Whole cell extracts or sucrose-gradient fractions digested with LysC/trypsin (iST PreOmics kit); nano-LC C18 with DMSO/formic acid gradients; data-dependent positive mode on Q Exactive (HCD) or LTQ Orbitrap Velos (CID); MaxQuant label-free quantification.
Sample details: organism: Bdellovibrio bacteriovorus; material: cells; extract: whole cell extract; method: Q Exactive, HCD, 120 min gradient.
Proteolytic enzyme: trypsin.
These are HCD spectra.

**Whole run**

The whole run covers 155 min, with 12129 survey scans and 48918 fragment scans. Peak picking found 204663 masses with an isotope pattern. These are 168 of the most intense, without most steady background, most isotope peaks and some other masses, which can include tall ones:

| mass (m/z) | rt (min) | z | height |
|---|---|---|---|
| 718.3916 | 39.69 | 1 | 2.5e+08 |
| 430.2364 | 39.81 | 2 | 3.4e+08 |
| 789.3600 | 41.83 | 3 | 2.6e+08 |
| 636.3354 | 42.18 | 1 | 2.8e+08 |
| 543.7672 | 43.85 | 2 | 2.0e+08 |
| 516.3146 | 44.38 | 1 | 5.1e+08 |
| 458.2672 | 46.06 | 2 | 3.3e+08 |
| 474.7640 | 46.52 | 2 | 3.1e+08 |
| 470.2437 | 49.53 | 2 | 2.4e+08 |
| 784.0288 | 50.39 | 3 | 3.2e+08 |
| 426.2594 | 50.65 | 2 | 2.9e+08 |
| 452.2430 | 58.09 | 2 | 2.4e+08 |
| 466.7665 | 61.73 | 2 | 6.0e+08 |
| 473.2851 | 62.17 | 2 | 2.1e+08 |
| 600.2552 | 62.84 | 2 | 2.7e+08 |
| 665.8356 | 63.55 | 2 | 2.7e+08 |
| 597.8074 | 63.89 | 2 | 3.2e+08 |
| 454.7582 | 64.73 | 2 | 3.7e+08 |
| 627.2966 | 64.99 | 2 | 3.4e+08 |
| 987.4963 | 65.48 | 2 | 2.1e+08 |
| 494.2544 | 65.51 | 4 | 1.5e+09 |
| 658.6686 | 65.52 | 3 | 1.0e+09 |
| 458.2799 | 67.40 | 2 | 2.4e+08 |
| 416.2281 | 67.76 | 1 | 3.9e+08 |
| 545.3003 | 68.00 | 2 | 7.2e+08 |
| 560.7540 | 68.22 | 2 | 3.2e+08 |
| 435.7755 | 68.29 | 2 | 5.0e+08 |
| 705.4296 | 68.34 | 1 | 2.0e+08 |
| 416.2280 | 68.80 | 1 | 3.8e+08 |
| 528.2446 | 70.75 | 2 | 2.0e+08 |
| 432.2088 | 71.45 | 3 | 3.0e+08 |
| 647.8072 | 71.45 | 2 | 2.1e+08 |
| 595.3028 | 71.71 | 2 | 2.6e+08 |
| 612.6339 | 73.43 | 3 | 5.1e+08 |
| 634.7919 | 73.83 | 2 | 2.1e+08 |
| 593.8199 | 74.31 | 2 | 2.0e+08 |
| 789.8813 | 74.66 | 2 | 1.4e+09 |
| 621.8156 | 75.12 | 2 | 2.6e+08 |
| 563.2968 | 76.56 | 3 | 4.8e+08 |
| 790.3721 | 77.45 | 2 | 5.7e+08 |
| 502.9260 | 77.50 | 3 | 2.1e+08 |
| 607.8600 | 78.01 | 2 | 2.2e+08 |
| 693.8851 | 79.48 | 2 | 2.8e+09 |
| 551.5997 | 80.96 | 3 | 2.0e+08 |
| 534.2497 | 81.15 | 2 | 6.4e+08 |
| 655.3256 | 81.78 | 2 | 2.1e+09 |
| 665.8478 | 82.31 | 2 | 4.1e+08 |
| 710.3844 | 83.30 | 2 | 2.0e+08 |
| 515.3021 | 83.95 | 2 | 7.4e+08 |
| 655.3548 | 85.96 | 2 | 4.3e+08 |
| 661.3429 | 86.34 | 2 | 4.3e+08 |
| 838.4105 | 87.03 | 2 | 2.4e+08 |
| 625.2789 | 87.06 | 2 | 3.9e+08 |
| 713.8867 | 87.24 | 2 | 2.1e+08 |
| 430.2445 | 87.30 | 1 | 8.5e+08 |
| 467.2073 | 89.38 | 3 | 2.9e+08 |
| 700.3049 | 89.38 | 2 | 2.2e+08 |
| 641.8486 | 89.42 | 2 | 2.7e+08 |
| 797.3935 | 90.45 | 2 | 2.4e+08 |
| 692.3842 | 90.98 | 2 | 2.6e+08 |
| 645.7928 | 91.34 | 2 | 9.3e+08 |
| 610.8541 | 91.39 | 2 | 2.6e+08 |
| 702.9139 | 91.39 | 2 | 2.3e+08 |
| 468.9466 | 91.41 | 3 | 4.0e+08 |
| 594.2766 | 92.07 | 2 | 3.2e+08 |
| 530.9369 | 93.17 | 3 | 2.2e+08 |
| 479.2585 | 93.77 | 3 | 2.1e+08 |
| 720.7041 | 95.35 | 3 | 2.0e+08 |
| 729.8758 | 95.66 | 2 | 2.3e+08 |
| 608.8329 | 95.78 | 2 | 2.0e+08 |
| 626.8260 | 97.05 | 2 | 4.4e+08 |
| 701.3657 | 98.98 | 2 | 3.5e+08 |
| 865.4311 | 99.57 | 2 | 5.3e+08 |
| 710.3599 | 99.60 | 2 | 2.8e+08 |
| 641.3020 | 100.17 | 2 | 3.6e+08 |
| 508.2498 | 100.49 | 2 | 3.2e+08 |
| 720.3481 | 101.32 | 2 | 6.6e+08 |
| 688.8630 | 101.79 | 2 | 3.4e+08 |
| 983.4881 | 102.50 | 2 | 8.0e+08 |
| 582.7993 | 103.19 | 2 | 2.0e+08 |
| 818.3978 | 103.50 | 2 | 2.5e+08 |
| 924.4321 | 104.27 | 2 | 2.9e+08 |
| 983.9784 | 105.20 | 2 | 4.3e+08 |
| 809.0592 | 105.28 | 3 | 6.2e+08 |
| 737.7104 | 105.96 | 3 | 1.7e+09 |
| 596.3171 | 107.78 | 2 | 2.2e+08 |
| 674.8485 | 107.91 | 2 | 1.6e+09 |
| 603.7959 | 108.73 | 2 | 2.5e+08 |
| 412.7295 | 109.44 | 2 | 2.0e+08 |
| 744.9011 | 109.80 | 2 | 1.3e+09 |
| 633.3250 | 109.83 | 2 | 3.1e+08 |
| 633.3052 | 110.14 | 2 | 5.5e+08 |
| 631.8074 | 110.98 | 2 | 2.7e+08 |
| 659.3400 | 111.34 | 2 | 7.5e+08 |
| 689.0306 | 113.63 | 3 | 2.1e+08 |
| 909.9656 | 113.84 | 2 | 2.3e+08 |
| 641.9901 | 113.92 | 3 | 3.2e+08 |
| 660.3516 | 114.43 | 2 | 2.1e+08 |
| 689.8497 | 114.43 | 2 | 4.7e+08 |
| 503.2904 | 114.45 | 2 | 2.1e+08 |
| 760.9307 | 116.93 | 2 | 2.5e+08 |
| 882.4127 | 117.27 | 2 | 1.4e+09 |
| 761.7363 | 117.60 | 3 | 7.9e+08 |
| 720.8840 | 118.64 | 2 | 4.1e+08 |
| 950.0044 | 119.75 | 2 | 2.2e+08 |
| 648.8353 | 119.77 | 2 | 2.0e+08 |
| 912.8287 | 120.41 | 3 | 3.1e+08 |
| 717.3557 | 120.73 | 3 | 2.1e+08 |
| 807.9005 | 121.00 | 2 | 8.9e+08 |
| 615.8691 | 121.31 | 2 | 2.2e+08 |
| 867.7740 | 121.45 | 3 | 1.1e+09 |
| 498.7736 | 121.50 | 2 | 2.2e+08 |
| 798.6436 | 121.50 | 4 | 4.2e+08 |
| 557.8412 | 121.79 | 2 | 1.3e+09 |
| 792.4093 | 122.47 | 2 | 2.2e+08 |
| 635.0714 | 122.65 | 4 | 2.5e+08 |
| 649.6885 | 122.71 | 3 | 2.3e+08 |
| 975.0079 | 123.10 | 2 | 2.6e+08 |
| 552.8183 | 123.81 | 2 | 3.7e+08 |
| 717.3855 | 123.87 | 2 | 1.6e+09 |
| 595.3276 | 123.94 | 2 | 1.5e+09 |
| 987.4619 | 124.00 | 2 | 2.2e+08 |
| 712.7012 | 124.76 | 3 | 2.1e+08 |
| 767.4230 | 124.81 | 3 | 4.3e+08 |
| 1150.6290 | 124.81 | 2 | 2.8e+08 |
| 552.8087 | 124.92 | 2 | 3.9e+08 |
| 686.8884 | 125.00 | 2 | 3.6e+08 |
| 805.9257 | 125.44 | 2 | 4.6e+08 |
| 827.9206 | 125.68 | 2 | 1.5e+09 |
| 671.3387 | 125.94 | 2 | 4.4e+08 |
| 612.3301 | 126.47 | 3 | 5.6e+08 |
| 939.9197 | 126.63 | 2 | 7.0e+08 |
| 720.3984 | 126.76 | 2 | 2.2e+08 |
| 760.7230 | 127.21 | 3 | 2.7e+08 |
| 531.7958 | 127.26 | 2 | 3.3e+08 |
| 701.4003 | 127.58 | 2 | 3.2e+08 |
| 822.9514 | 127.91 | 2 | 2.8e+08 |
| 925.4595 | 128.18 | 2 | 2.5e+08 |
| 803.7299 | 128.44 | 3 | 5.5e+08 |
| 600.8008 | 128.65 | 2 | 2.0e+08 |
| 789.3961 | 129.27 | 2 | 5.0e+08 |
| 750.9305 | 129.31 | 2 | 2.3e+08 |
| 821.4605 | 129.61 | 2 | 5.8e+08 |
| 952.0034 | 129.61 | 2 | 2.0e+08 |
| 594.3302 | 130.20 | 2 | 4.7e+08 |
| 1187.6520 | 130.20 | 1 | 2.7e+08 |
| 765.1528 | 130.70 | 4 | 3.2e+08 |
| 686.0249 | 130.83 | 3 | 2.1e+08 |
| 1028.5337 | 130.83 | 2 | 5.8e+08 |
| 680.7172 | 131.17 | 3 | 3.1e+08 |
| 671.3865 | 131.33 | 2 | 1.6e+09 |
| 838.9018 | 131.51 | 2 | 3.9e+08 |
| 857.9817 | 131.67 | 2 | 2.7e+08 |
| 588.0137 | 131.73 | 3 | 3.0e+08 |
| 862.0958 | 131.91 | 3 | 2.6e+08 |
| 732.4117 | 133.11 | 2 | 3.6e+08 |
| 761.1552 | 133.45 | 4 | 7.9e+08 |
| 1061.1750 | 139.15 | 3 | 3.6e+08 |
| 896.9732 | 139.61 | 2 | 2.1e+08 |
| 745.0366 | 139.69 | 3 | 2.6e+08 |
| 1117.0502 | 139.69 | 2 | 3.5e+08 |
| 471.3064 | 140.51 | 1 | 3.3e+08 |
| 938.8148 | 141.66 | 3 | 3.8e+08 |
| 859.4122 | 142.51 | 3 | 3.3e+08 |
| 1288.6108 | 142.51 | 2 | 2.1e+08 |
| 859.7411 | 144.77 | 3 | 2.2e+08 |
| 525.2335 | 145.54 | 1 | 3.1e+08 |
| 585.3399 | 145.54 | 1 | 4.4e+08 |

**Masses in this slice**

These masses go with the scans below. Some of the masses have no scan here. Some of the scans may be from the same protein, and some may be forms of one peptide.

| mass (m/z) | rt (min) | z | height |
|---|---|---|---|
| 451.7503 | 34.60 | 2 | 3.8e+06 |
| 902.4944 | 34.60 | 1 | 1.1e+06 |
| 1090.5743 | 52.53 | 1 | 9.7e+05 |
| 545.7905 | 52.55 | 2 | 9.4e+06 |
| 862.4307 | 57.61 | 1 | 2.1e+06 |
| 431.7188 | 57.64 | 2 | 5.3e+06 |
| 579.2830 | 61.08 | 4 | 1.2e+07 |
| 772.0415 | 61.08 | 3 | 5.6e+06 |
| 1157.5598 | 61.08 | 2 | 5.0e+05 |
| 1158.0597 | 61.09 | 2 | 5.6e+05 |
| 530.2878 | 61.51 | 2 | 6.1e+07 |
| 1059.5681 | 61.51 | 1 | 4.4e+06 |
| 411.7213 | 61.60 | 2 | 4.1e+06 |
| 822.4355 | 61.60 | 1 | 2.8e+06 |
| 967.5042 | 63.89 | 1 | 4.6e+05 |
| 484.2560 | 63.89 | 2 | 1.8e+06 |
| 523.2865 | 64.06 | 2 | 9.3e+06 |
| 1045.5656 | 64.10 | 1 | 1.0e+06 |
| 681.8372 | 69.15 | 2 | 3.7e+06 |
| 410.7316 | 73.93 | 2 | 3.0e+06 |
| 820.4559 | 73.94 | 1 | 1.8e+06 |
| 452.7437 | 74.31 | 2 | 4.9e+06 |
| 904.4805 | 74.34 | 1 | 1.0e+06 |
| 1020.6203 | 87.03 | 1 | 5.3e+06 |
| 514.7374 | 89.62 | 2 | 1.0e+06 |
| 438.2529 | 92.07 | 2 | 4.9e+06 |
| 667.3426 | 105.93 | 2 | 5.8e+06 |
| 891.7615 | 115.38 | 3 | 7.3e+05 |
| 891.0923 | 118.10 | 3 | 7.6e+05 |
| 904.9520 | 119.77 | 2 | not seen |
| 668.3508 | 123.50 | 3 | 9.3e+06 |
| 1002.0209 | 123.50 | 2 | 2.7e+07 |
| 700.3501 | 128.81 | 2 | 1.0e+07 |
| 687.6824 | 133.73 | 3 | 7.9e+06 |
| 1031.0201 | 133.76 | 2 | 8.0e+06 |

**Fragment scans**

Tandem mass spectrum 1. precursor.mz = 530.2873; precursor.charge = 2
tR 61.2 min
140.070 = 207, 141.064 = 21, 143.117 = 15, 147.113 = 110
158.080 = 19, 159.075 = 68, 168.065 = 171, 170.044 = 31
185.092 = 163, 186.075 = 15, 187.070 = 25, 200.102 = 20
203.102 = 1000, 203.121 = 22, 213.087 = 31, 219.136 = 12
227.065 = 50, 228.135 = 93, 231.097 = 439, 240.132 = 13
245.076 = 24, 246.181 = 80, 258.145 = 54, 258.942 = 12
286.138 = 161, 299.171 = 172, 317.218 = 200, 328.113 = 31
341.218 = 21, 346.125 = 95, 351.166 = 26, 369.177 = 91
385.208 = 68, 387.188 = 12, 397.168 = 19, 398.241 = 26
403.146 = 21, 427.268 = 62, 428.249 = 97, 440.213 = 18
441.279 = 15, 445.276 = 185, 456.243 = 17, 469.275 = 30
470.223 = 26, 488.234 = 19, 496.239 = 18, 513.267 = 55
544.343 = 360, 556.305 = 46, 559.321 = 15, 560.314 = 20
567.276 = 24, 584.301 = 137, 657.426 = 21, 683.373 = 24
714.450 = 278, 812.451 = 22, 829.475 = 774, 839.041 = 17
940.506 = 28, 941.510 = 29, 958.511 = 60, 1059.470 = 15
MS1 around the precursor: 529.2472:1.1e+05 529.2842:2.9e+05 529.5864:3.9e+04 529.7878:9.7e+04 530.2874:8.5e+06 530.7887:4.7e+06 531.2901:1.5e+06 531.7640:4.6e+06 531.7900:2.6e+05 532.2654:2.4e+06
Marked peaks: 147.113: y1 +K; 246.181: y2 +V; 317.218: y3 +A; 445.276: y4 +Q; 544.343: y5 +V; 657.426: y6 +I; 714.450: y7 +G; 829.475: y8 +D; 958.511: y9 +E; 231.097: b2 +TE; 346.125: b3 +D; 403.146: b4 +G; 427.268: y4-H2O; 428.249: y4-NH3; 812.451: y8-NH3; 940.506: y9-H2O; 213.087: b2-H2O; 328.113: b3-H2O; 203.102: a2; 200.102: internal QA; 227.065: internal ED-H2O; 228.135: internal VQ; 245.076: internal ED; 286.138: internal DGI; 299.171: internal VQA; 341.218: internal IVQ; 385.208: internal DGIV; 398.241: internal GIVQ; 941.510: y9-H2O isotope
Putative peptide: TEDGIVQAVK
Estimated probability: 99%
Other possibilities: -
Source protein: ABC-type dipeptide transport system, ATPase component (dppD, Q6MNM5)

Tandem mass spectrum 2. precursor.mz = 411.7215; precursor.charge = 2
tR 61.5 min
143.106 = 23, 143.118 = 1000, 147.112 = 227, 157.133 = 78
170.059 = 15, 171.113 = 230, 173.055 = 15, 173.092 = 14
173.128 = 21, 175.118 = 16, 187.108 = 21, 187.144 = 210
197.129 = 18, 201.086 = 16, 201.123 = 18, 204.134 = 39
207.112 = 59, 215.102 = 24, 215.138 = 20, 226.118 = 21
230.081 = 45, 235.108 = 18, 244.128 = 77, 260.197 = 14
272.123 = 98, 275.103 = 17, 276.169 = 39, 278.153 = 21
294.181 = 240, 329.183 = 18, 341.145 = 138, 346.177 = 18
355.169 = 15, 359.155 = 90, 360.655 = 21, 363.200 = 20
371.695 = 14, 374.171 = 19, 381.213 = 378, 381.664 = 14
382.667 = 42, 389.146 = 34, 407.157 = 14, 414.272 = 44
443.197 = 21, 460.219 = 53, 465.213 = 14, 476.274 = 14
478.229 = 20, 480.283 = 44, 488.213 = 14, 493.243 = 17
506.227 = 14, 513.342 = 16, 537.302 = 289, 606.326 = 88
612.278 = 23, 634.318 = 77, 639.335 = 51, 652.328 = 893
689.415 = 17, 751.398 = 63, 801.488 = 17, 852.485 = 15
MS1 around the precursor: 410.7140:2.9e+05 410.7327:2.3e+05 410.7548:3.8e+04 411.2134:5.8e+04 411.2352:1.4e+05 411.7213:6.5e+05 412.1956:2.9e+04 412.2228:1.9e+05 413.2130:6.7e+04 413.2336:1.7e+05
Marked peaks: 147.112: y1 +K; 294.181: y2 +F; 381.213: y3 +S; 480.283: y4 +V; 537.302: y5 +G; 652.328: y6 +D; 751.398: y7 +V; 171.113: b2 +AV; 276.169: y2-H2O; 363.200: y3-H2O; 634.318: y6-H2O; 143.118: a2; 173.055: internal DG; 187.108: internal VS; 207.112: internal SF-CO; 215.102: internal VD; 226.118: internal GVS-H2O; 235.108: internal SF; 244.128: internal GVS; 272.123: internal VDG; 359.155: internal DGVS
Putative peptide: AVDGVSFK
Estimated probability: 99%
Other possibilities: -
Source protein: ABC-type dipeptide transport system, ATPase component (dppD, Q6MNM5)

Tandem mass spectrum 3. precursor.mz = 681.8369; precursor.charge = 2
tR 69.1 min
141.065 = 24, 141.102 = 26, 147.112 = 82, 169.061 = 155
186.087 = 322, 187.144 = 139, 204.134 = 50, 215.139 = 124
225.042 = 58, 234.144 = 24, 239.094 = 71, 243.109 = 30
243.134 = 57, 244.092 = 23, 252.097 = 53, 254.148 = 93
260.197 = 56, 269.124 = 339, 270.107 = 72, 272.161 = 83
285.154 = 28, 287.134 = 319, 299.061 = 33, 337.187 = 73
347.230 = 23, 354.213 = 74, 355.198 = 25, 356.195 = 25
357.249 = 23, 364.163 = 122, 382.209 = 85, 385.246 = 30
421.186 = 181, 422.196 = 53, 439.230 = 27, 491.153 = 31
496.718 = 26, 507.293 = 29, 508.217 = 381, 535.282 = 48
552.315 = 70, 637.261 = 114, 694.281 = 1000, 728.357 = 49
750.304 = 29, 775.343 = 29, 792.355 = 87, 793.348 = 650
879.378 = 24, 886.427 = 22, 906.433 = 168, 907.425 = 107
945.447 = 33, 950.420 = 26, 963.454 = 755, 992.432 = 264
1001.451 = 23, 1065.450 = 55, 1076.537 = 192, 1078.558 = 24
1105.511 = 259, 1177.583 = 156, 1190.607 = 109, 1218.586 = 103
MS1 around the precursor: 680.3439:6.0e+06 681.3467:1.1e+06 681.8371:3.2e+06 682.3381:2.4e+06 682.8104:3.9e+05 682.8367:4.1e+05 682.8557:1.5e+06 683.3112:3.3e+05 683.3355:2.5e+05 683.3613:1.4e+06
Marked peaks: 147.112: y1 +K; 204.134: y2 +G; 364.163: y3 +C[Carbamidomethyl]; 421.186: y4 +G; 508.217: y5 +S; 637.261: y6 +E; 694.281: y7 +G; 793.348: y8 +V; 906.433: y9 +L; 963.454: y10 +G; 1076.537: y11 +L; 1177.583: y12 +T; 186.087: b2 +GQ; 287.134: b3 +T; 775.343: y8-H2O; 945.447: y10-H2O; 169.061: b2-NH3; 269.124: b3-H2O; 270.107: b3-NH3; 382.209: b4-H2O; 439.230: b5-H2O; 552.315: b6-H2O; 187.144: internal TL-CO; 215.139: internal TL; 254.148: internal TLG-H2O; 272.161: internal TLG; 385.246: internal TLGL
Putative peptide: GQTLGLVGESGC[Carbamidomethyl]GK
Estimated probability: 50%
Other possibilities: GQTLGIVGESGC[Carbamidomethyl]GK (prob. 50%)
Source protein: ABC-type dipeptide transport system, ATPase component (dppD, Q6MNM5)

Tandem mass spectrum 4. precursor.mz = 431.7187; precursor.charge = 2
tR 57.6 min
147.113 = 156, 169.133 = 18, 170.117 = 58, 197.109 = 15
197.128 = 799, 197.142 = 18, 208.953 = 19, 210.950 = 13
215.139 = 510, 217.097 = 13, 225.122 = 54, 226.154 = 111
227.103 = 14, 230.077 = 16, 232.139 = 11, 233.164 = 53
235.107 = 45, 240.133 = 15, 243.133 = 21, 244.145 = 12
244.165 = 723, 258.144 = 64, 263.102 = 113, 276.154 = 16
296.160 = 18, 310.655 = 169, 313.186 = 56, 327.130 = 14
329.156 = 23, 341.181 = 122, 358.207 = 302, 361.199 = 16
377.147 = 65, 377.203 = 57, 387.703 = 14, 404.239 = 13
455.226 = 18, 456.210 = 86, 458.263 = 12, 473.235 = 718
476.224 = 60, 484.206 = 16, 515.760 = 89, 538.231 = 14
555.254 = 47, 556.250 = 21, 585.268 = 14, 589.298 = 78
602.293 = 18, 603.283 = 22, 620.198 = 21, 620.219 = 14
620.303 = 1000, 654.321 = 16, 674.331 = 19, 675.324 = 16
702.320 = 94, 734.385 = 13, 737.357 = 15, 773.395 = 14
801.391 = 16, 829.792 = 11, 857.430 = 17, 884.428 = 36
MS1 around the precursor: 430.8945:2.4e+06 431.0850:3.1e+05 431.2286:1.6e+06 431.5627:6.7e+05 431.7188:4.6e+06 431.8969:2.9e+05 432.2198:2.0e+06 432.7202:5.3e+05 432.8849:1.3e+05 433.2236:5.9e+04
Marked peaks: 147.113: y1 +K; 244.165: y2 +P; 358.207: y3 +N; 473.235: y4 +D; 620.303: y5 +F; 310.655: y5²⁺; 243.133: b2 +EI; 226.154: y2-H2O; 341.181: y3-NH3; 455.226: y4-H2O; 456.210: y4-NH3; 602.293: y5-H2O; 225.122: b2-H2O; 215.139: a2; 230.077: internal DN; 235.107: internal FD-CO; 263.102: internal FD; 327.130: internal DNP; 377.147: internal FDN
Putative peptide: EIFDNPK
Estimated probability: 99%
Other possibilities: -
Source protein: ABC-type dipeptide transport system, ATPase component (dppD, Q6MNM5)

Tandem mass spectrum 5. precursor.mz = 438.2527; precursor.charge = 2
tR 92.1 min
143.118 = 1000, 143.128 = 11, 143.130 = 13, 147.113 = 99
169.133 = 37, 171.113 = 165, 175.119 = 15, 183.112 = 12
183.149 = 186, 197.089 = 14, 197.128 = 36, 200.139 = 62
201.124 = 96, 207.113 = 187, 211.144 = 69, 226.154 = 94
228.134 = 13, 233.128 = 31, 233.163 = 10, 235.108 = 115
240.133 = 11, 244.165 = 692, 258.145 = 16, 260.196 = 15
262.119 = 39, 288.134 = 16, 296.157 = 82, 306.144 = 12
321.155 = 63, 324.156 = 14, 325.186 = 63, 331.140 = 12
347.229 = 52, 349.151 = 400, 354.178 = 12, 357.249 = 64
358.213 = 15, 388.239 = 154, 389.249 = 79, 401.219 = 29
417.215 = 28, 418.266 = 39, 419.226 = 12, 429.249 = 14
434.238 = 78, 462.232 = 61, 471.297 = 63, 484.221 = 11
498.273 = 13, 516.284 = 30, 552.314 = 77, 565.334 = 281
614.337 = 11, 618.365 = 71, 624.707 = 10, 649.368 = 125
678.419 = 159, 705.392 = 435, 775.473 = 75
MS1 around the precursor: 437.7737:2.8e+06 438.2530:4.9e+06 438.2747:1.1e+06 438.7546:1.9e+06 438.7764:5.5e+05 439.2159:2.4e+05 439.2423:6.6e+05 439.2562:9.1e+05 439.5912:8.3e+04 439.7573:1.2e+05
Marked peaks: 147.113: y1 +K; 244.165: y2 +P; 357.249: y3 +L; 471.297: y4 +N; 618.365: y5 +F; 705.392: y6 +S; 171.113: b2 +GI; 258.145: b3 +S; 226.154: y2-H2O; 240.133: b3-H2O; 143.118: a2; 429.249: prec-H2O²⁺; 183.112: internal IS-H2O; 183.149: internal LP-CO; 200.139: internal NL-CO; 201.124: internal IS; 207.113: internal SF-CO; 211.144: internal LP; 228.134: internal NL; 235.108: internal SF; 262.119: internal FN; 325.186: internal NLP; 331.140: internal SFN-H2O; 349.151: internal SFN; 462.232: internal ISFN
Putative peptide: GISFNLPK
Estimated probability: 50%
Other possibilities: GISFNIPK (prob. 50%)
Source protein: ABC-type dipeptide transport system, ATPase component (dppD, Q6MNM5)
Likely interfering peptide: VPIFASIK, 2+, precursor 437.77. Ions: 197.128: b2; 260.196: y2; 347.229: y3; 418.266: y4; 565.334: y5; 678.419: y6; 775.473: y7

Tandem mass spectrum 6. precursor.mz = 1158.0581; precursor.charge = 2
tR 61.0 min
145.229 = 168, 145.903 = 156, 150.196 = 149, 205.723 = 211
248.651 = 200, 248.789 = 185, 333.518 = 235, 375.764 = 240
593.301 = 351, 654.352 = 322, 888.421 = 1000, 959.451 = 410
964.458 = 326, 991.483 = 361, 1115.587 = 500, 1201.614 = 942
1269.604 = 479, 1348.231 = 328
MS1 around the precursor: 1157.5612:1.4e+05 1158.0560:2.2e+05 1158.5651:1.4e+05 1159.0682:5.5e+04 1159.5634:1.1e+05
Marked peaks: 888.421: y7; 959.451: y8 +A; 593.301: b5
Putative peptide: IVEHNTAQAIYDAPQHDYTK via the M+1 peak
Estimated probability: 60%
Other possibilities: -
Source protein: ABC-type dipeptide transport system, ATPase component (dppD, Q6MNM5), if the peptide is right

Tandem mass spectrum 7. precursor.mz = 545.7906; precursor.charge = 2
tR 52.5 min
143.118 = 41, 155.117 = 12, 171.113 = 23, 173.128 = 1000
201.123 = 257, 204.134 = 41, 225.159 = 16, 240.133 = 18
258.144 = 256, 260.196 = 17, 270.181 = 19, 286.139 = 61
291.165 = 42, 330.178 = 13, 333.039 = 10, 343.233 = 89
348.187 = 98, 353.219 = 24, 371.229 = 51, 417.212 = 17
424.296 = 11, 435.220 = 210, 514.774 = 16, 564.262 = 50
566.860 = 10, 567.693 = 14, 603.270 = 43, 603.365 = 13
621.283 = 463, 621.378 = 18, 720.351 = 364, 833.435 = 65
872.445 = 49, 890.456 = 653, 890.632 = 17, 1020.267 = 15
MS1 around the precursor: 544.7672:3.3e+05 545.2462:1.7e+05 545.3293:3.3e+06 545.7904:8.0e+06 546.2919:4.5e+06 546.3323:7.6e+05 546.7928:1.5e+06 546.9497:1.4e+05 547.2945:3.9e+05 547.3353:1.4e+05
Marked peaks: 204.134: y2 +GK; 291.165: y3 +S; 348.187: y4 +G; 435.220: y5 +S; 564.262: y6 +E; 621.283: y7 +G; 720.351: y8 +V; 833.435: y9 +L; 890.456: y10 +G; 201.123: b2 +TV; 258.144: b3 +G; 371.229: b4 +L; 330.178: y4-H2O; 417.212: y5-H2O; 603.270: y7-H2O; 872.445: y10-H2O; 240.133: b3-H2O; 353.219: b4-H2O; 173.128: a2; 343.233: a4; 143.118: internal GL-CO; 171.113: internal GL; 270.181: internal VGL; 286.139: internal VGE
Putative peptide: TVGLVGESGSGK
Estimated probability: 99%
Other possibilities: -
Source protein: ABC-type dipeptide transport system, ATPase component (dppD, Q6MNM5)

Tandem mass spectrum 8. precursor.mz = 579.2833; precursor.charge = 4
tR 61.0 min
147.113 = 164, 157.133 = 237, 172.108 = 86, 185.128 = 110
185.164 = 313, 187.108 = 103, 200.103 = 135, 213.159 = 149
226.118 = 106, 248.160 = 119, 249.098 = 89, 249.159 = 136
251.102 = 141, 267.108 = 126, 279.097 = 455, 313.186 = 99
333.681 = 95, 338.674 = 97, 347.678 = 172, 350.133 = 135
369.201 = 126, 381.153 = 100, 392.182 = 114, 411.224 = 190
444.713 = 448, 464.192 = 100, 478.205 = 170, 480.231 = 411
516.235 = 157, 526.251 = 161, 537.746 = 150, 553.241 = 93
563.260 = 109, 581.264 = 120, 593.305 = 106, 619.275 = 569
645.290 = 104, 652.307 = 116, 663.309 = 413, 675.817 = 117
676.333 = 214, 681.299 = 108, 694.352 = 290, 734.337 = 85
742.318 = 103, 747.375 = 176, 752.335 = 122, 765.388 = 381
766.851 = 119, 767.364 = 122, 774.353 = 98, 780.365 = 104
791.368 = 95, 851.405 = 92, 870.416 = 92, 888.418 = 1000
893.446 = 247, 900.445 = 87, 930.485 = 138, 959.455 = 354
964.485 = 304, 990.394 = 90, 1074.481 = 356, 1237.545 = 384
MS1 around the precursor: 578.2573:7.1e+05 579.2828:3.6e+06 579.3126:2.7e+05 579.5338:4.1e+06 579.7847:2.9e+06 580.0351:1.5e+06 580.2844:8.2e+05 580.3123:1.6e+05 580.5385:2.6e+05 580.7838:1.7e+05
Marked peaks: 147.113: y1 +K; 248.160: y2 +T; 411.224: y3 +Y; 526.251: y4 +D; 663.309: y5 +H; 791.368: y6 +Q; 888.418: y7 +P; 444.713: y7²⁺; 959.455: y8 +A; 480.231: y8²⁺; 1074.481: y9 +D; 537.746: y9²⁺; 1237.545: y10 +Y; 619.275: y10²⁺; 675.817: y11²⁺ +I; 734.337: y19³⁺; 213.159: b2 +IV; 593.305: b5 +EHN; 694.352: b6 +T; 347.678: b6²⁺; 765.388: b7 +A; 893.446: b8 +Q; 964.485: b9 +A; 645.290: y5-H2O; 870.416: y7-H2O; 766.851: y13-NH3²⁺; 676.333: b6-H2O; 338.674: b6-H2O²⁺; 747.375: b7-H2O; 185.164: a2; 157.133: internal AI-CO; 172.108: internal AQ-CO; 185.128: internal AI; 200.103: internal AQ; 226.118: internal PQ; 249.098: internal EH-H2O; 251.102: internal YD-CO; 267.108: internal EH; 279.097: internal YD; 313.186: internal QAI; 350.133: internal YDA; 381.153: internal EHN; 392.182: internal IYD; 478.205: internal PQHD; 742.318: internal PQHDYT
Putative peptide: IVEHNTAQAIYDAPQHDYTK
Estimated probability: 99%
Other possibilities: -
Source protein: ABC-type dipeptide transport system, ATPase component (dppD, Q6MNM5)

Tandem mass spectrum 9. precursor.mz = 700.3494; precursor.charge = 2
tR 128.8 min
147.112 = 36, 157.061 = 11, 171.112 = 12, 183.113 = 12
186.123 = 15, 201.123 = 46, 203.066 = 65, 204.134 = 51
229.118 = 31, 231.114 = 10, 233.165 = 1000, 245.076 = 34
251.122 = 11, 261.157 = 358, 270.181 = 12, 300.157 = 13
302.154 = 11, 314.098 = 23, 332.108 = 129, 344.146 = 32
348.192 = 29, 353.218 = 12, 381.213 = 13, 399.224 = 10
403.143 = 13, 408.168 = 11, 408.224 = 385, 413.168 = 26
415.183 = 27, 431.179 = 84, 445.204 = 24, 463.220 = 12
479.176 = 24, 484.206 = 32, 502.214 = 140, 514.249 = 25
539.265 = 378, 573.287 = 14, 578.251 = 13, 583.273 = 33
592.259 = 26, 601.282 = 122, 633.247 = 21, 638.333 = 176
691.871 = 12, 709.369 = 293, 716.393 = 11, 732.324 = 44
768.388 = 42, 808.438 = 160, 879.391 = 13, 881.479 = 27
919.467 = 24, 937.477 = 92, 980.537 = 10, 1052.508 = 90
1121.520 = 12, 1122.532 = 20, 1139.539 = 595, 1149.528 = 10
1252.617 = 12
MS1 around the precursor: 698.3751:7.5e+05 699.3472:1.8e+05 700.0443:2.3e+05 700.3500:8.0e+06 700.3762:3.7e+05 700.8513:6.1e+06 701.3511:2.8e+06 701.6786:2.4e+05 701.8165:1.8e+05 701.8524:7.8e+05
Marked peaks: 147.112: y1 +K; 204.134: y2 +G; 408.224: y4 +FG; 539.265: y5 +M; 638.333: y6 +V; 709.369: y7 +A; 808.438: y8 +V; 937.477: y9 +E; 1052.508: y10 +D; 1252.617: y12 +IS; 261.157: b2 +FI; 348.192: b3 +S; 463.220: b4 +D; 592.259: b5 +E; 1139.539: b10; 186.123: y2-H2O; 919.467: y9-H2O; 445.204: b4-H2O; 1121.520: b10-H2O; 233.165: a2; 171.112: internal VA; 183.113: internal IS-H2O; 201.123: internal IS; 203.066: internal SD; 229.118: internal EV; 231.114: internal VM; 245.076: internal DE; 270.181: internal VAV; 300.157: internal EVA; 302.154: internal AVM; 314.098: internal SDE-H2O; 332.108: internal SDE; 344.146: internal DEV; 399.224: internal EVAV; 415.183: internal DEVA; 431.179: internal SDEV
Putative peptide: FISDEVAVMFGGK
Estimated probability: 99%
Other possibilities: -
Source protein: ABC-type dipeptide transport system, ATPase component (dppD, Q6MNM5)

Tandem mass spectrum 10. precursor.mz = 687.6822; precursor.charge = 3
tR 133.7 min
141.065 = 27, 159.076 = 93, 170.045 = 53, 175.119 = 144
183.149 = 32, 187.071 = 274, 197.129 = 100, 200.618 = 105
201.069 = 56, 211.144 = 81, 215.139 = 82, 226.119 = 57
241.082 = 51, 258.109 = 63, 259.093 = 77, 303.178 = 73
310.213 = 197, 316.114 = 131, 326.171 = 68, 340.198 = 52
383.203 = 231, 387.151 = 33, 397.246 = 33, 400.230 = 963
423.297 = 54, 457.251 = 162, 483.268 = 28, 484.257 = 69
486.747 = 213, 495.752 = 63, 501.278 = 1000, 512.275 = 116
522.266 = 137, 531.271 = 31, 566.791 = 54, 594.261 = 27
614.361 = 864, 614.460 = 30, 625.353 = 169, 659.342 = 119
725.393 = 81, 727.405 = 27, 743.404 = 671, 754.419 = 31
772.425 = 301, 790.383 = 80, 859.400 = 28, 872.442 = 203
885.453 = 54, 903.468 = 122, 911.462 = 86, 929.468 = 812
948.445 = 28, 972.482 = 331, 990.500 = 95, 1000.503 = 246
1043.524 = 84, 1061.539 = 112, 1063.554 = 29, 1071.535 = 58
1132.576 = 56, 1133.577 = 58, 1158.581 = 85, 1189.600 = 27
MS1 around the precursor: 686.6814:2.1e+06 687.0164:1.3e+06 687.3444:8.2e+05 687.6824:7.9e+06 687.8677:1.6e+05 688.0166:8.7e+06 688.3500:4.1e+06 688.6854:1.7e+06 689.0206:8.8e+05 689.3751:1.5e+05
Marked peaks: 175.119: y1 +R; 303.178: y3 +GA; 400.230: y4 +P; 200.618: y4²⁺; 501.278: y5 +T; 614.361: y6 +I; 743.404: y7 +E; 872.442: y8 +E; 929.468: y9 +G; 1000.503: y10 +A; 1071.535: y11 +A; 1158.581: y12 +S; 211.144: b2 +LP; 310.213: b3 +V; 423.297: b4 +L; 625.353: b6 +SD; 772.425: b7 +F; 903.468: b8 +M; 990.500: b9 +S; 1061.539: b10 +A; 1132.576: b11 +A; 1189.600: b12 +G; 383.203: y4-NH3; 483.268: y5-H2O; 484.257: y5-NH3; 725.393: y7-H2O; 911.462: y9-H2O; 754.419: b7-H2O; 885.453: b8-H2O; 972.482: b9-H2O; 1043.524: b10-H2O; 183.149: a2; 141.065: internal SA-H2O; 159.076: internal SA; 187.071: internal GE; 197.129: internal PV; 215.139: internal IT; 226.119: internal PGA; 241.082: internal EE-H2O; 258.109: internal AGE; 259.093: internal EE; 316.114: internal GEE; 387.151: internal AGEE; 397.246: internal PVLS; 512.275: internal PVLSD; 659.342: internal PVLSDF; 1133.577: b11 isotope
Putative peptide: LPVLSDFMSAAGEEITPGAR
Estimated probability: 98%
Other possibilities: -
Source protein: ABC-type dipeptide transport system, ATPase component (dppD, Q6MNM5)

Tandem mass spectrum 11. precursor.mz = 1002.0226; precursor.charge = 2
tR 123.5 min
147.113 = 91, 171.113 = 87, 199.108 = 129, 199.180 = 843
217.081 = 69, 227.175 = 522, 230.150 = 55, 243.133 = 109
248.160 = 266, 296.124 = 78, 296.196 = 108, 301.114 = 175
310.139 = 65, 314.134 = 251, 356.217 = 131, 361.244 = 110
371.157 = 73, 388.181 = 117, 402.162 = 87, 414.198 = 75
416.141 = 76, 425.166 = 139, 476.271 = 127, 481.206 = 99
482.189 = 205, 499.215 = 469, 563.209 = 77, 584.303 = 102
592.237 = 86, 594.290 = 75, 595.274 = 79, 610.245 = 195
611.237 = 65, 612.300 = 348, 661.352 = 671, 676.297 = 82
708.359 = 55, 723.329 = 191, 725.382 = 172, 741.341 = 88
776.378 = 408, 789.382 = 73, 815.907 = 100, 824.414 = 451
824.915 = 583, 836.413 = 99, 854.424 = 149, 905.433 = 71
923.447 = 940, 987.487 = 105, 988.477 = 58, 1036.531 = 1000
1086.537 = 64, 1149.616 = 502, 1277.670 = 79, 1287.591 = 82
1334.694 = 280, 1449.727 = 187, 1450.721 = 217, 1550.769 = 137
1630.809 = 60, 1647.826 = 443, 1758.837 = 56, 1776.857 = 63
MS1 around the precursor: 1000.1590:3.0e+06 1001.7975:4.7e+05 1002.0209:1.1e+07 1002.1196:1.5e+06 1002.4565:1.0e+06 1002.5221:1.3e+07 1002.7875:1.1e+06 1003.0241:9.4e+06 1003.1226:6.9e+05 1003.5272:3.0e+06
Marked peaks: 147.113: y1 +K; 248.160: y2 +T; 361.244: y3 +I; 476.271: y4 +D; 661.352: y6 +GQ; 776.378: y7 +D; 923.447: y8 +F; 1036.531: y9 +I; 1149.616: y10 +I; 1277.670: y11 +Q; 1334.694: y12 +G; 1449.727: y13 +D; 1550.769: y14 +T; 1647.826: y15 +P; 824.414: y15²⁺; 1776.857: y16 +E; 227.175: b2 +LI; 356.217: b3 +E; 854.424: b8; 230.150: y2-H2O; 905.433: y8-H2O; 1630.809: y15-NH3; 815.907: y15-NH3²⁺; 708.359: b7-H2O; 836.413: b8-H2O; 199.180: a2; 171.113: internal PT-CO; 199.108: internal PT; 217.081: internal TD; 243.133: internal IE; 296.124: internal PTD-H2O; 301.114: internal DGQ; 314.134: internal PTD; 371.157: internal PTDG; 402.162: internal TDGQ; 414.198: internal DGQI; 416.141: internal DGQD; 499.215: internal PTDGQ; 612.300: internal PTDGQI; 824.915: y15²⁺ isotope; 1450.721: y13 isotope
Putative peptide: LIEPTDGQIIFDGQDITK
Estimated probability: 99%
Other possibilities: -
Source protein: ABC-type dipeptide transport system, ATPase component (dppD, Q6MNM5)

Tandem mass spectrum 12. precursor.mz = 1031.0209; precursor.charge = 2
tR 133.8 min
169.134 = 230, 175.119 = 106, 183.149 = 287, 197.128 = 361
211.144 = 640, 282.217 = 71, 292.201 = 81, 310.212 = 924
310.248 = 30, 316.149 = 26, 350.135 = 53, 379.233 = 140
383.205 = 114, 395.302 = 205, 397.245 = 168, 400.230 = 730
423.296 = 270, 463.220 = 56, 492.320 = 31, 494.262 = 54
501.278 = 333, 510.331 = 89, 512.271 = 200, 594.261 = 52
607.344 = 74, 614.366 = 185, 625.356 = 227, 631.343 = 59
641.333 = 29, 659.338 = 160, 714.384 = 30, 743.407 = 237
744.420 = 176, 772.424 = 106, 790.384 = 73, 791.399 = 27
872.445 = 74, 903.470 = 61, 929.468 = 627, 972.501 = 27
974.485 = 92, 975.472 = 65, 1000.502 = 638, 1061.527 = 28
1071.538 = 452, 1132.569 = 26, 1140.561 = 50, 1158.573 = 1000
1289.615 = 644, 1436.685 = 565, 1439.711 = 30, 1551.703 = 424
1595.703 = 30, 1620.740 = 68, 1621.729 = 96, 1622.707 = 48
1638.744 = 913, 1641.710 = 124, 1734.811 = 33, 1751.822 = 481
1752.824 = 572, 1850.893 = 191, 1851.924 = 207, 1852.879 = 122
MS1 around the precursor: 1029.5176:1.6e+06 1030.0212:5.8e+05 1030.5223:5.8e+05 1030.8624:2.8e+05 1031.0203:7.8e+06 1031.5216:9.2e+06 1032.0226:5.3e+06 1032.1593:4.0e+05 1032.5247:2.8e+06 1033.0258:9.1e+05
The same neutral mass as scan 10, at another charge and at about the same time. The peaks in common include that scan's y5, y6, y7, y8, y9, y10, y11 and y12.
Marked peaks: 175.119: y1 +R; 400.230: y4 +PGA; 501.278: y5 +T; 614.366: y6 +I; 743.407: y7 +E; 872.445: y8 +E; 929.468: y9 +G; 1000.502: y10 +A; 1071.538: y11 +A; 1158.573: y12 +S; 1289.615: y13 +M; 1436.685: y14 +F; 1551.703: y15 +D; 1638.744: y16 +S; 1751.822: y17 +L; 1850.893: y18 +V; 974.485: y19²⁺ +P; 211.144: b2 +LP; 310.212: b3 +V; 423.296: b4 +L; 510.331: b5 +S; 625.356: b6 +D; 772.424: b7 +F; 903.470: b8 +M; 1061.527: b10 +SA; 1132.569: b11 +A; 383.205: y4-NH3; 1140.561: y12-H2O; 1620.740: y16-H2O; 1621.729: y16-NH3; 1734.811: y17-NH3; 292.201: b3-H2O; 492.320: b5-H2O; 607.344: b6-H2O; 183.149: a2; 282.217: a3; 395.302: a4; 169.134: internal PV-CO; 197.128: internal PV; 316.149: internal LSD; 350.135: internal SDF; 397.245: internal PVLS; 463.220: internal LSDF; 512.271: internal PVLSD; 659.338: internal PVLSDF; 1752.824: y17 isotope
Putative peptide: LPVLSDFMSAAGEEITPGAR
Estimated probability: 99%
Other possibilities: -
Source protein: ABC-type dipeptide transport system, ATPase component (dppD, Q6MNM5)

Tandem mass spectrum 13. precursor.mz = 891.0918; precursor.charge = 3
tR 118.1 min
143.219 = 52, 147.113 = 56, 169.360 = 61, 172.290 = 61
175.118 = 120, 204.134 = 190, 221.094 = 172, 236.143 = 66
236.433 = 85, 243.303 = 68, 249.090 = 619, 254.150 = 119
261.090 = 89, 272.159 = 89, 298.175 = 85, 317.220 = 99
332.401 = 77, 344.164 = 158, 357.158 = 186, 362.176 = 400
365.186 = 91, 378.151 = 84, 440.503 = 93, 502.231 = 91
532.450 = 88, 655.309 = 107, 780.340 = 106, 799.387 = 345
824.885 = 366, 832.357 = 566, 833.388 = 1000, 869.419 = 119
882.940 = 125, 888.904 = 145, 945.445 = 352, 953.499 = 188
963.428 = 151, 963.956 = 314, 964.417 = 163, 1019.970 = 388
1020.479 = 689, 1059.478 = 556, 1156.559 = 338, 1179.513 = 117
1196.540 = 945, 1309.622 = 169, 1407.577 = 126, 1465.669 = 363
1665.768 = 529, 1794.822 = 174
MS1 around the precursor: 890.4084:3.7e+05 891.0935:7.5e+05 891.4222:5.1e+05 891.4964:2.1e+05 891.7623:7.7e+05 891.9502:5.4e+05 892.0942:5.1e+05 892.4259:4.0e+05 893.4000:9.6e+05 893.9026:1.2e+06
Marked peaks: 175.118: y1 +R; 832.357: y7; 945.445: y8 +I; 1059.478: y9 +N; 1196.540: y10 +H; 1309.622: y11 +I; 655.309: y11²⁺; 1665.768: y14 +PMQ; 833.388: y14²⁺; 1794.822: y15 +E; 963.428: y16²⁺ +M; 1019.970: y17²⁺ +L; 249.090: b2 +M[Oxidation]T; 362.176: b3 +I; 1179.513: y10-NH3; 824.885: y14-NH3²⁺; 888.904: y15-H2O²⁺; 298.175: b3-CH4SO; 344.164: b3-H2O; 502.231: b5-H2O; 221.094: a2; 254.150: internal TIG-H2O; 261.090: internal ME; 272.159: internal TIG; 357.158: internal PMQ; 1020.479: y17²⁺ isotope
Putative peptide: M[Oxidation]TIGTILMEPMQIHNIGENNNER
Estimated probability: 99%
Other possibilities: -
Source protein: ABC-type dipeptide transport system, ATPase component (dppD, Q6MNM5)

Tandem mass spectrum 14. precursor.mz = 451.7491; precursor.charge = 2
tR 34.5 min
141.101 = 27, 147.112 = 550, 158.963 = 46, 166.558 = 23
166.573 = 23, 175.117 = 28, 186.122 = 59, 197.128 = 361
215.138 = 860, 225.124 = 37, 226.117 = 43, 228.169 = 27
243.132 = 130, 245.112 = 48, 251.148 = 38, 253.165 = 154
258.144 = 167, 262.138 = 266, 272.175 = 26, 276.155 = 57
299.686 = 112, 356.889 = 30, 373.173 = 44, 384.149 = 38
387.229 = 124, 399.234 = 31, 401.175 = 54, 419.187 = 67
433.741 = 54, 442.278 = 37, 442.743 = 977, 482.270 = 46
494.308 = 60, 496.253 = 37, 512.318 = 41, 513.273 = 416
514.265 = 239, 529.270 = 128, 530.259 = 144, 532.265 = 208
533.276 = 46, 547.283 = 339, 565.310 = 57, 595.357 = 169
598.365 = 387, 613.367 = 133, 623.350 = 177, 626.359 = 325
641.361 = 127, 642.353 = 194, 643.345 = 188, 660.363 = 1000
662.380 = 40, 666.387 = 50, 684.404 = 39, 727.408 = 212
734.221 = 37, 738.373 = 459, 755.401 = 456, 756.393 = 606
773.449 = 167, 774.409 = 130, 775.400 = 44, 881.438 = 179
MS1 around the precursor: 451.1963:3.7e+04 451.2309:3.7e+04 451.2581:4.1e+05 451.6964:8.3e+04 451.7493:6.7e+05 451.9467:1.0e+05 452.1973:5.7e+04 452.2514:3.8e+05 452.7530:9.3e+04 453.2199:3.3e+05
Marked peaks: 147.112: y1 +K; 262.138: y2 +D; 547.283: y4 +RE; 660.363: y5 +I; 773.449: y6 +I; 387.229: y6²⁺; 243.132: b2 +EI; 512.318: b4 +IR; 641.361: b5 +E; 756.393: b6 +D; 245.112: y2-NH3; 373.173: y3-H2O; 529.270: y4-H2O; 530.259: y4-NH3; 642.353: y5-H2O; 643.345: y5-NH3; 225.124: b2-H2O; 494.308: b4-H2O; 623.350: b5-H2O; 738.373: b6-H2O; 215.138: a2; 613.367: a5; 442.743: prec-H2O²⁺; 399.234: internal IRE; 401.175: internal RED
Putative peptide: EIIREDK
Estimated probability: 99%
Other possibilities: -
Source protein: ABC-type dipeptide transport system, ATPase component (dppD, Q6MNM5)

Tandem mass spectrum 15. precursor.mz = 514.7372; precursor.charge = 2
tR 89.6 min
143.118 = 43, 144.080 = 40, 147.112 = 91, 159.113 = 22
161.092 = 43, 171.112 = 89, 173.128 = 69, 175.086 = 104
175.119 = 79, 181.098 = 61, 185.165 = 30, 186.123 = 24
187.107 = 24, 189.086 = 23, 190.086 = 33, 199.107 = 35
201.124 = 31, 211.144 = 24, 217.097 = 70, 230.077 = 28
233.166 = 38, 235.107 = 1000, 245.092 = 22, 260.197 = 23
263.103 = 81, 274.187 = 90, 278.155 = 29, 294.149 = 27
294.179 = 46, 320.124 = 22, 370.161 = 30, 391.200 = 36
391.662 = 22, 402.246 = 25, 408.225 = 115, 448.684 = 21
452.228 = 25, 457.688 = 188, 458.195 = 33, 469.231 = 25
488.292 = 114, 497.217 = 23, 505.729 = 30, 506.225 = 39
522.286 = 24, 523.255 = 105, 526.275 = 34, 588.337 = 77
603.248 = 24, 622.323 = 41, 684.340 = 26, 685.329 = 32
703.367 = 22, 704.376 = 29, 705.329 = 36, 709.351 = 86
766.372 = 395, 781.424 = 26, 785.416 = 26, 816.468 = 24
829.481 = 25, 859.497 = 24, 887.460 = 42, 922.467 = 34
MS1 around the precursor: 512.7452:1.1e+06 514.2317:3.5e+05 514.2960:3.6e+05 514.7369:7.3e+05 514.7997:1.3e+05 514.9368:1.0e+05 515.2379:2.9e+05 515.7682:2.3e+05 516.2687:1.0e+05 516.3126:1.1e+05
Marked peaks: 147.112: y1 +K; 294.179: y2 +F; 408.225: y3 +N; 523.255: y4 +D; 622.323: y5 +V; 709.351: y6 +S; 766.372: y7 +G; 263.103: b2 +DF; 320.124: b3 +G; 506.225: b5 +SV; 391.200: y3-NH3; 245.092: b2-H2O; 603.248: b6-H2O; 235.107: a2; 505.729: prec-H2O²⁺; 159.113: internal SV-CO; 187.107: internal SV; 230.077: internal DN
Putative peptide: DFGSVDNFK
Estimated probability: 99%
Other possibilities: -
Source protein: Superoxide dismutase [Mn] (sodA, P66828, Escherichia coli)

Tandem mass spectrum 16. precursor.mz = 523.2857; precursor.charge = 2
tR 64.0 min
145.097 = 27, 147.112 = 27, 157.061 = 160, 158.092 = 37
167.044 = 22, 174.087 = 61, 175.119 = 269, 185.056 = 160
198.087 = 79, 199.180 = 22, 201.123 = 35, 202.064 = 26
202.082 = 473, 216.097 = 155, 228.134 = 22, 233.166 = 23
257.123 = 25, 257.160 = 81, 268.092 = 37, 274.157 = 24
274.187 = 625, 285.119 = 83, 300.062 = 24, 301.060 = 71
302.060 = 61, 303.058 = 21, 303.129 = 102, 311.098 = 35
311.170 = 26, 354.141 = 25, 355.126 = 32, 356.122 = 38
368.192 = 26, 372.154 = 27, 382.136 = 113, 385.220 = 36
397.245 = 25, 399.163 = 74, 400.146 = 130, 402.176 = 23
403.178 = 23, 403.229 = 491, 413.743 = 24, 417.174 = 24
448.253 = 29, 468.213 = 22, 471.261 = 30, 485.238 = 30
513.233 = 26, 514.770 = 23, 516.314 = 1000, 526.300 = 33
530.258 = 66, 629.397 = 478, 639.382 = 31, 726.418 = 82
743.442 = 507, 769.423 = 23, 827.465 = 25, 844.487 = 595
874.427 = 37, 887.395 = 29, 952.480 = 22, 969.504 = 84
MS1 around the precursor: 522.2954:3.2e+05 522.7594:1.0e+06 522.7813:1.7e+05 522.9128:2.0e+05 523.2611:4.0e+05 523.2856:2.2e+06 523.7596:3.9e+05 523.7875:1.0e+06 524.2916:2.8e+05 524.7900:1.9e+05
Marked peaks: 175.119: y1 +R; 274.187: y2 +V; 403.229: y3 +E; 516.314: y4 +I; 629.397: y5 +I; 743.442: y6 +N; 844.487: y7 +T; 202.082: b2 +SN; 303.129: b3 +T; 417.174: b4 +N; 530.258: b5 +I; 158.092: y1-NH3; 257.160: y2-NH3; 385.220: y3-H2O; 726.418: y6-NH3; 827.465: y7-NH3; 413.743: y7-H2O²⁺; 471.261: y8-NH3²⁺; 185.056: b2-NH3; 285.119: b3-H2O; 399.163: b4-H2O; 400.146: b4-NH3; 513.233: b5-NH3; 174.087: a2; 514.770: prec-NH3²⁺; 198.087: internal NT-H2O; 216.097: internal NT; 228.134: internal NI
Putative peptide: SNTNIIEVR
Estimated probability: 99%
Other possibilities: -
Source protein: ABC-type dipeptide transport system, ATPase component (dppD, Q6MNM5)

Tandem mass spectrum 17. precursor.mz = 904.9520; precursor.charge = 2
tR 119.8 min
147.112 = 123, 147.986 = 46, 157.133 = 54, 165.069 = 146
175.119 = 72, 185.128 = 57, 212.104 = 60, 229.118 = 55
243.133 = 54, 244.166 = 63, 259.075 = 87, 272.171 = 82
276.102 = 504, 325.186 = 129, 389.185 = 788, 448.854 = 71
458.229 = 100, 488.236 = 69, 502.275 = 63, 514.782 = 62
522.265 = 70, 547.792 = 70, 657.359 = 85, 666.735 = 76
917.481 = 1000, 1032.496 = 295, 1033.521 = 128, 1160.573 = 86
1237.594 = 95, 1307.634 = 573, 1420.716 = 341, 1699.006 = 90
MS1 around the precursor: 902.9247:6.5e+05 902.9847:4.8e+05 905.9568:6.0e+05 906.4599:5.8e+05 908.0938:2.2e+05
Marked peaks: 175.119: y1 +R; 272.171: y2 +P; 657.359: y6; 917.481: y8 +PY; 1032.496: y9 +D; 1160.573: y10 +Q; 1307.634: y11 +F; 1420.716: y12 +I; 276.102: b2 +M[Oxidation]Q; 389.185: b3 +I; 502.275: b4 +I; 212.104: b2-CH4SO; 259.075: b2-NH3; 325.186: b3-CH4SO
Putative peptide: M[Oxidation]QIIFQDPYASLNPR
Estimated probability: 99%
Other possibilities: -
Source protein: ABC-type dipeptide transport system, ATPase component (dppD, Q6MNM5)

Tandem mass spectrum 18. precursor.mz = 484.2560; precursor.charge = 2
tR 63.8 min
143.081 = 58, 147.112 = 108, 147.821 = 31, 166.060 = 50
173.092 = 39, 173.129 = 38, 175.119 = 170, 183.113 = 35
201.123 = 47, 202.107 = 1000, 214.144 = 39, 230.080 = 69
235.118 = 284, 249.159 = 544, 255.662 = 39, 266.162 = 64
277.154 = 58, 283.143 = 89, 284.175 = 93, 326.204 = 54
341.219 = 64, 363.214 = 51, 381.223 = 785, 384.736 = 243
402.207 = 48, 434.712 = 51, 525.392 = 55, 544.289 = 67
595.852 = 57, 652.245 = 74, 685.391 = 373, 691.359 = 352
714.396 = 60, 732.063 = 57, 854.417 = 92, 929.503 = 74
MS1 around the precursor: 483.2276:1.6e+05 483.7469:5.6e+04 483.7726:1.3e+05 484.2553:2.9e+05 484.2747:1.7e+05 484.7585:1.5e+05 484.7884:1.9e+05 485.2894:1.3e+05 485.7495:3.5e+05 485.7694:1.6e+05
Marked peaks: 147.112: y1 +K; 284.175: y2 +H; 381.223: y3 +P; 544.289: y4 +Y; 691.359: y5 +F; 854.417: y6 +Y; 277.154: b2 +LY; 266.162: y2-H2O; 363.214: y3-H2O; 249.159: a2
Putative peptide: LYFYPHK
Estimated probability: 99%
Other possibilities: -
Source protein: ABC-type dipeptide transport system, ATPase component (dppD, Q6MNM5)

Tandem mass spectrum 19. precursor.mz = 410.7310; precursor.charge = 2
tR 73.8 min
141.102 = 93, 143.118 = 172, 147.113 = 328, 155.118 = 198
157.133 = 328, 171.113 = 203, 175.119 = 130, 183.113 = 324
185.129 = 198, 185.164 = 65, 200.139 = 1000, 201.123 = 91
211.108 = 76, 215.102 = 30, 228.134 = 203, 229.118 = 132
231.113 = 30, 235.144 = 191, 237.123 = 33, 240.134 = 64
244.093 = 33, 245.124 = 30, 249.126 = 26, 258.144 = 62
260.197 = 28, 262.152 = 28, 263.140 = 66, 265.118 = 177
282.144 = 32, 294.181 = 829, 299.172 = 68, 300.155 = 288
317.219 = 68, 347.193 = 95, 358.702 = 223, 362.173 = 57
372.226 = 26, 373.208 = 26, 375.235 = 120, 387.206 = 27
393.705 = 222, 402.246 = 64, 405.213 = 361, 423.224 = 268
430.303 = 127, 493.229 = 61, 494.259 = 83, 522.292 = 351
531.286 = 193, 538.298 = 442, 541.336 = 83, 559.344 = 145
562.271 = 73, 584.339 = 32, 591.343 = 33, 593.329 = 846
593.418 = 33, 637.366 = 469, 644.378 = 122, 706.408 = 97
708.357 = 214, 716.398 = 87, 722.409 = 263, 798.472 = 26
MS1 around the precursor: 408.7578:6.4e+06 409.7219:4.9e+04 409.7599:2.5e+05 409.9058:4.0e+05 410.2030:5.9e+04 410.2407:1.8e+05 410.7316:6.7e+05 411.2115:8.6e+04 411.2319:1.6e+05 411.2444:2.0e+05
Marked peaks: 147.113: y1 +K; 294.181: y2 +F; 423.224: y3 +E; 522.292: y4 +V; 593.329: y5 +A; 706.408: y6 +L; 228.134: b2 +NL; 299.172: b3 +A; 405.213: y3-H2O; 211.108: b2-NH3; 282.144: b3-NH3; 200.139: a2; 143.118: internal AV-CO; 157.133: internal LA-CO; 171.113: internal AV; 185.129: internal LA; 201.123: internal VE-CO; 229.118: internal VE; 300.155: internal AVE
Putative peptide: NLAVEFK
Estimated probability: 99%
Other possibilities: -
Source protein: ABC-type dipeptide transport system, ATPase component (dppD, Q6MNM5)
Likely interfering peptide: VYELGIK, 2+, precursor 411.24. Ions: 260.197: y2; 263.140: b2; 317.219: y3; 430.303: y4; 559.344: y5; 722.409: y6

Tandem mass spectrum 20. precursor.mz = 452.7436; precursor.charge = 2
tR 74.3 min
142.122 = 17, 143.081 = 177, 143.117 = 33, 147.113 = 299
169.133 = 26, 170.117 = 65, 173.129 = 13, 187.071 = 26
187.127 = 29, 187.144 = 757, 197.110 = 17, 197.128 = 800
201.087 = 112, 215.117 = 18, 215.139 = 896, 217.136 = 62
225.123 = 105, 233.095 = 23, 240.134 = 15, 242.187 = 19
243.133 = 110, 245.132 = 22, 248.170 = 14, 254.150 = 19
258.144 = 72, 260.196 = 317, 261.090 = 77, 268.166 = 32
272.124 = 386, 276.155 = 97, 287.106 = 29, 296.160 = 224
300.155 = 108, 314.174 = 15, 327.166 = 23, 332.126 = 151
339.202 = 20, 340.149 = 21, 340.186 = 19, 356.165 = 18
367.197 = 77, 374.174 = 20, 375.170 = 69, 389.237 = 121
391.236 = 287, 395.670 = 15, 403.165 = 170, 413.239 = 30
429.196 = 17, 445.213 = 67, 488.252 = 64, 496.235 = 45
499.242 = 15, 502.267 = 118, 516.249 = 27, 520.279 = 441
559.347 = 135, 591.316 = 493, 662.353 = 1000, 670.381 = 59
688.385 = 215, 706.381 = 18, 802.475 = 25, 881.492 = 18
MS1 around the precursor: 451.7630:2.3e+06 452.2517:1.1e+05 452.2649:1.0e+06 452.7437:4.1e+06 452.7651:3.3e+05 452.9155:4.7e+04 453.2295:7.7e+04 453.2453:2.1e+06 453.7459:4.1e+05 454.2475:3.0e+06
Marked peaks: 147.113: y1 +K; 260.196: y2 +L; 391.236: y3 +M; 520.279: y4 +E; 591.316: y5 +A; 296.160: y5²⁺; 662.353: y6 +A; 243.133: b2 +EI; 242.187: y2-H2O; 502.267: y4-H2O; 225.123: b2-H2O; 367.197: b4-H2O; 496.235: b5-H2O; 215.139: a2; 143.081: internal AA; 201.087: internal AE; 217.136: internal ML-CO; 233.095: internal EM-CO; 245.132: internal ML; 261.090: internal EM; 272.124: internal AAE; 332.126: internal AEM; 356.165: internal EML-H2O; 374.174: internal EML; 403.165: internal AAEM; 445.213: internal AEML
Putative peptide: EIAAEMLK
Estimated probability: 99%
Other possibilities: -
Source protein: ABC-type dipeptide transport system, ATPase component (dppD, Q6MNM5)

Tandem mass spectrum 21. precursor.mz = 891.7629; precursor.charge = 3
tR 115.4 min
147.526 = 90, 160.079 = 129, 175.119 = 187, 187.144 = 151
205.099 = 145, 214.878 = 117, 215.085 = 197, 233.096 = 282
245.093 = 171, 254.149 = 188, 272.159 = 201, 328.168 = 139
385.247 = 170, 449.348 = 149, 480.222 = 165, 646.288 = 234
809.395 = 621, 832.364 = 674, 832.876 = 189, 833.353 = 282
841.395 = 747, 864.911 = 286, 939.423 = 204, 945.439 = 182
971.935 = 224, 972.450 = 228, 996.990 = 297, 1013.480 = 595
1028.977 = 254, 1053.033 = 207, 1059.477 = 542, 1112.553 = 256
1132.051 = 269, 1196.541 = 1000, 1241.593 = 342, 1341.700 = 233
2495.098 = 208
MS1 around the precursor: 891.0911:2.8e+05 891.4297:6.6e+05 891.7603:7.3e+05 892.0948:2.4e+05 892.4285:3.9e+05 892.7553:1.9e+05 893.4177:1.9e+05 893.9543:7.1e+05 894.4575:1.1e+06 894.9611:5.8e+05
Marked peaks: 175.119: y1 +R; 646.288: y5; 832.364: y7 +GE; 945.439: y8 +I; 1059.477: y9 +N; 1196.541: y10 +H; 841.395: y14²⁺; 233.096: b2 +MT; 1013.480: b18²⁺; 809.395: y14-CH4SO²⁺; 832.876: y14-NH3²⁺; 215.085: b2-H2O; 328.168: b3-H2O; 205.099: a2; 245.093: internal PM[Oxidation]; 254.149: internal TIG-H2O; 272.159: internal TIG; 385.247: internal IGTI
Putative peptide: MTIGTILMEPM[Oxidation]QIHNIGENNNER via the M+2 peak
Estimated probability: 90%
Other possibilities: -
Source protein: ABC-type dipeptide transport system, ATPase component (dppD, Q6MNM5)

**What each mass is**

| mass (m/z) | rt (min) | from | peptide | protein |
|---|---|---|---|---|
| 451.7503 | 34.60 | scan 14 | EIIREDK | dppD |
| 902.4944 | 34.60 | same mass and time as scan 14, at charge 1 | EIIREDK | dppD |
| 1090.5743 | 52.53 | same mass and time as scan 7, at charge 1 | TVGLVGESGSGK | dppD |
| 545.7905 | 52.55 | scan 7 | TVGLVGESGSGK | dppD |
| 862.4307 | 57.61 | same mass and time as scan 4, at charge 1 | EIFDNPK | dppD |
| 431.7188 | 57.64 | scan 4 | EIFDNPK | dppD |
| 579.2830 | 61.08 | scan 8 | IVEHNTAQAIYDAPQHDYTK | dppD |
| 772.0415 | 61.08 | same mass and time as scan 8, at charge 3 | IVEHNTAQAIYDAPQHDYTK | dppD |
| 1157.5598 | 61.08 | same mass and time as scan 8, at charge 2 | IVEHNTAQAIYDAPQHDYTK | dppD |
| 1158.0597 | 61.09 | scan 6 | IVEHNTAQAIYDAPQHDYTK via the M+1 peak (uncertain) | dppD, if the peptide is right |
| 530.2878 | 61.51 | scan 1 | TEDGIVQAVK | dppD |
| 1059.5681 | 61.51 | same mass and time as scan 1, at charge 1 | TEDGIVQAVK | dppD |
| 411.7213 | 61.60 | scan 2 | AVDGVSFK | dppD |
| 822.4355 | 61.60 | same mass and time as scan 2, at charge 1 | AVDGVSFK | dppD |
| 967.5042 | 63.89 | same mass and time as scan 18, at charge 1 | LYFYPHK | dppD |
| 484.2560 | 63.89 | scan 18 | LYFYPHK | dppD |
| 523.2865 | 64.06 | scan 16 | SNTNIIEVR | dppD |
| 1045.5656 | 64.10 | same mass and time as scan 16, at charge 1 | SNTNIIEVR | dppD |
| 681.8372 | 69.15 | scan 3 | GQTLGLVGESGC[Carbamidomethyl]GK (I or L uncertain) | dppD |
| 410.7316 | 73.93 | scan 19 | NLAVEFK | dppD |
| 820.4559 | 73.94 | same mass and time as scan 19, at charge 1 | NLAVEFK | dppD |
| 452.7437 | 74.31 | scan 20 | EIAAEMLK | dppD |
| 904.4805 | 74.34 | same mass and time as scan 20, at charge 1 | EIAAEMLK | dppD |
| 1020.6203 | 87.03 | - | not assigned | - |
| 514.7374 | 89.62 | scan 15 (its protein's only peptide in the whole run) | DFGSVDNFK | sodA (rests on one peptide) |
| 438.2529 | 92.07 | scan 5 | GISFNLPK (I or L uncertain) | dppD |
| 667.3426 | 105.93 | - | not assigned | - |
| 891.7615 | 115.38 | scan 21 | MTIGTILMEPM[Oxidation]QIHNIGENNNER via the M+2 peak | dppD |
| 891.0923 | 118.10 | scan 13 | M[Oxidation]TIGTILMEPMQIHNIGENNNER | dppD |
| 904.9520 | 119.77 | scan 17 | M[Oxidation]QIIFQDPYASLNPR | dppD |
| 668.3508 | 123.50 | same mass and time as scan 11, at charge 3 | LIEPTDGQIIFDGQDITK | dppD |
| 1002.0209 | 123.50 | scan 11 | LIEPTDGQIIFDGQDITK | dppD |
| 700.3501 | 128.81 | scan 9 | FISDEVAVMFGGK | dppD |
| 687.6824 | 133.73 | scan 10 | LPVLSDFMSAAGEEITPGAR | dppD |
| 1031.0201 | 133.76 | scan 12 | LPVLSDFMSAAGEEITPGAR | dppD |

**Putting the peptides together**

- Scans 1, 2, 3, 4, 5, 7, 8, 9, 10, 11, 12, 13, 14, 16, 17, 18, 19, 20 and 21: 17 peptides of ABC-type dipeptide transport system, ATPase component (dppD, Q6MNM5). These scans cover residues 2-35, 38-49, 150-156, 243-249, 270-289, 296-302, 330-337, 341-354, 364-381, 394-431, 433-440 and 521-553 of its 569 residues. Scan 6 may belong here too.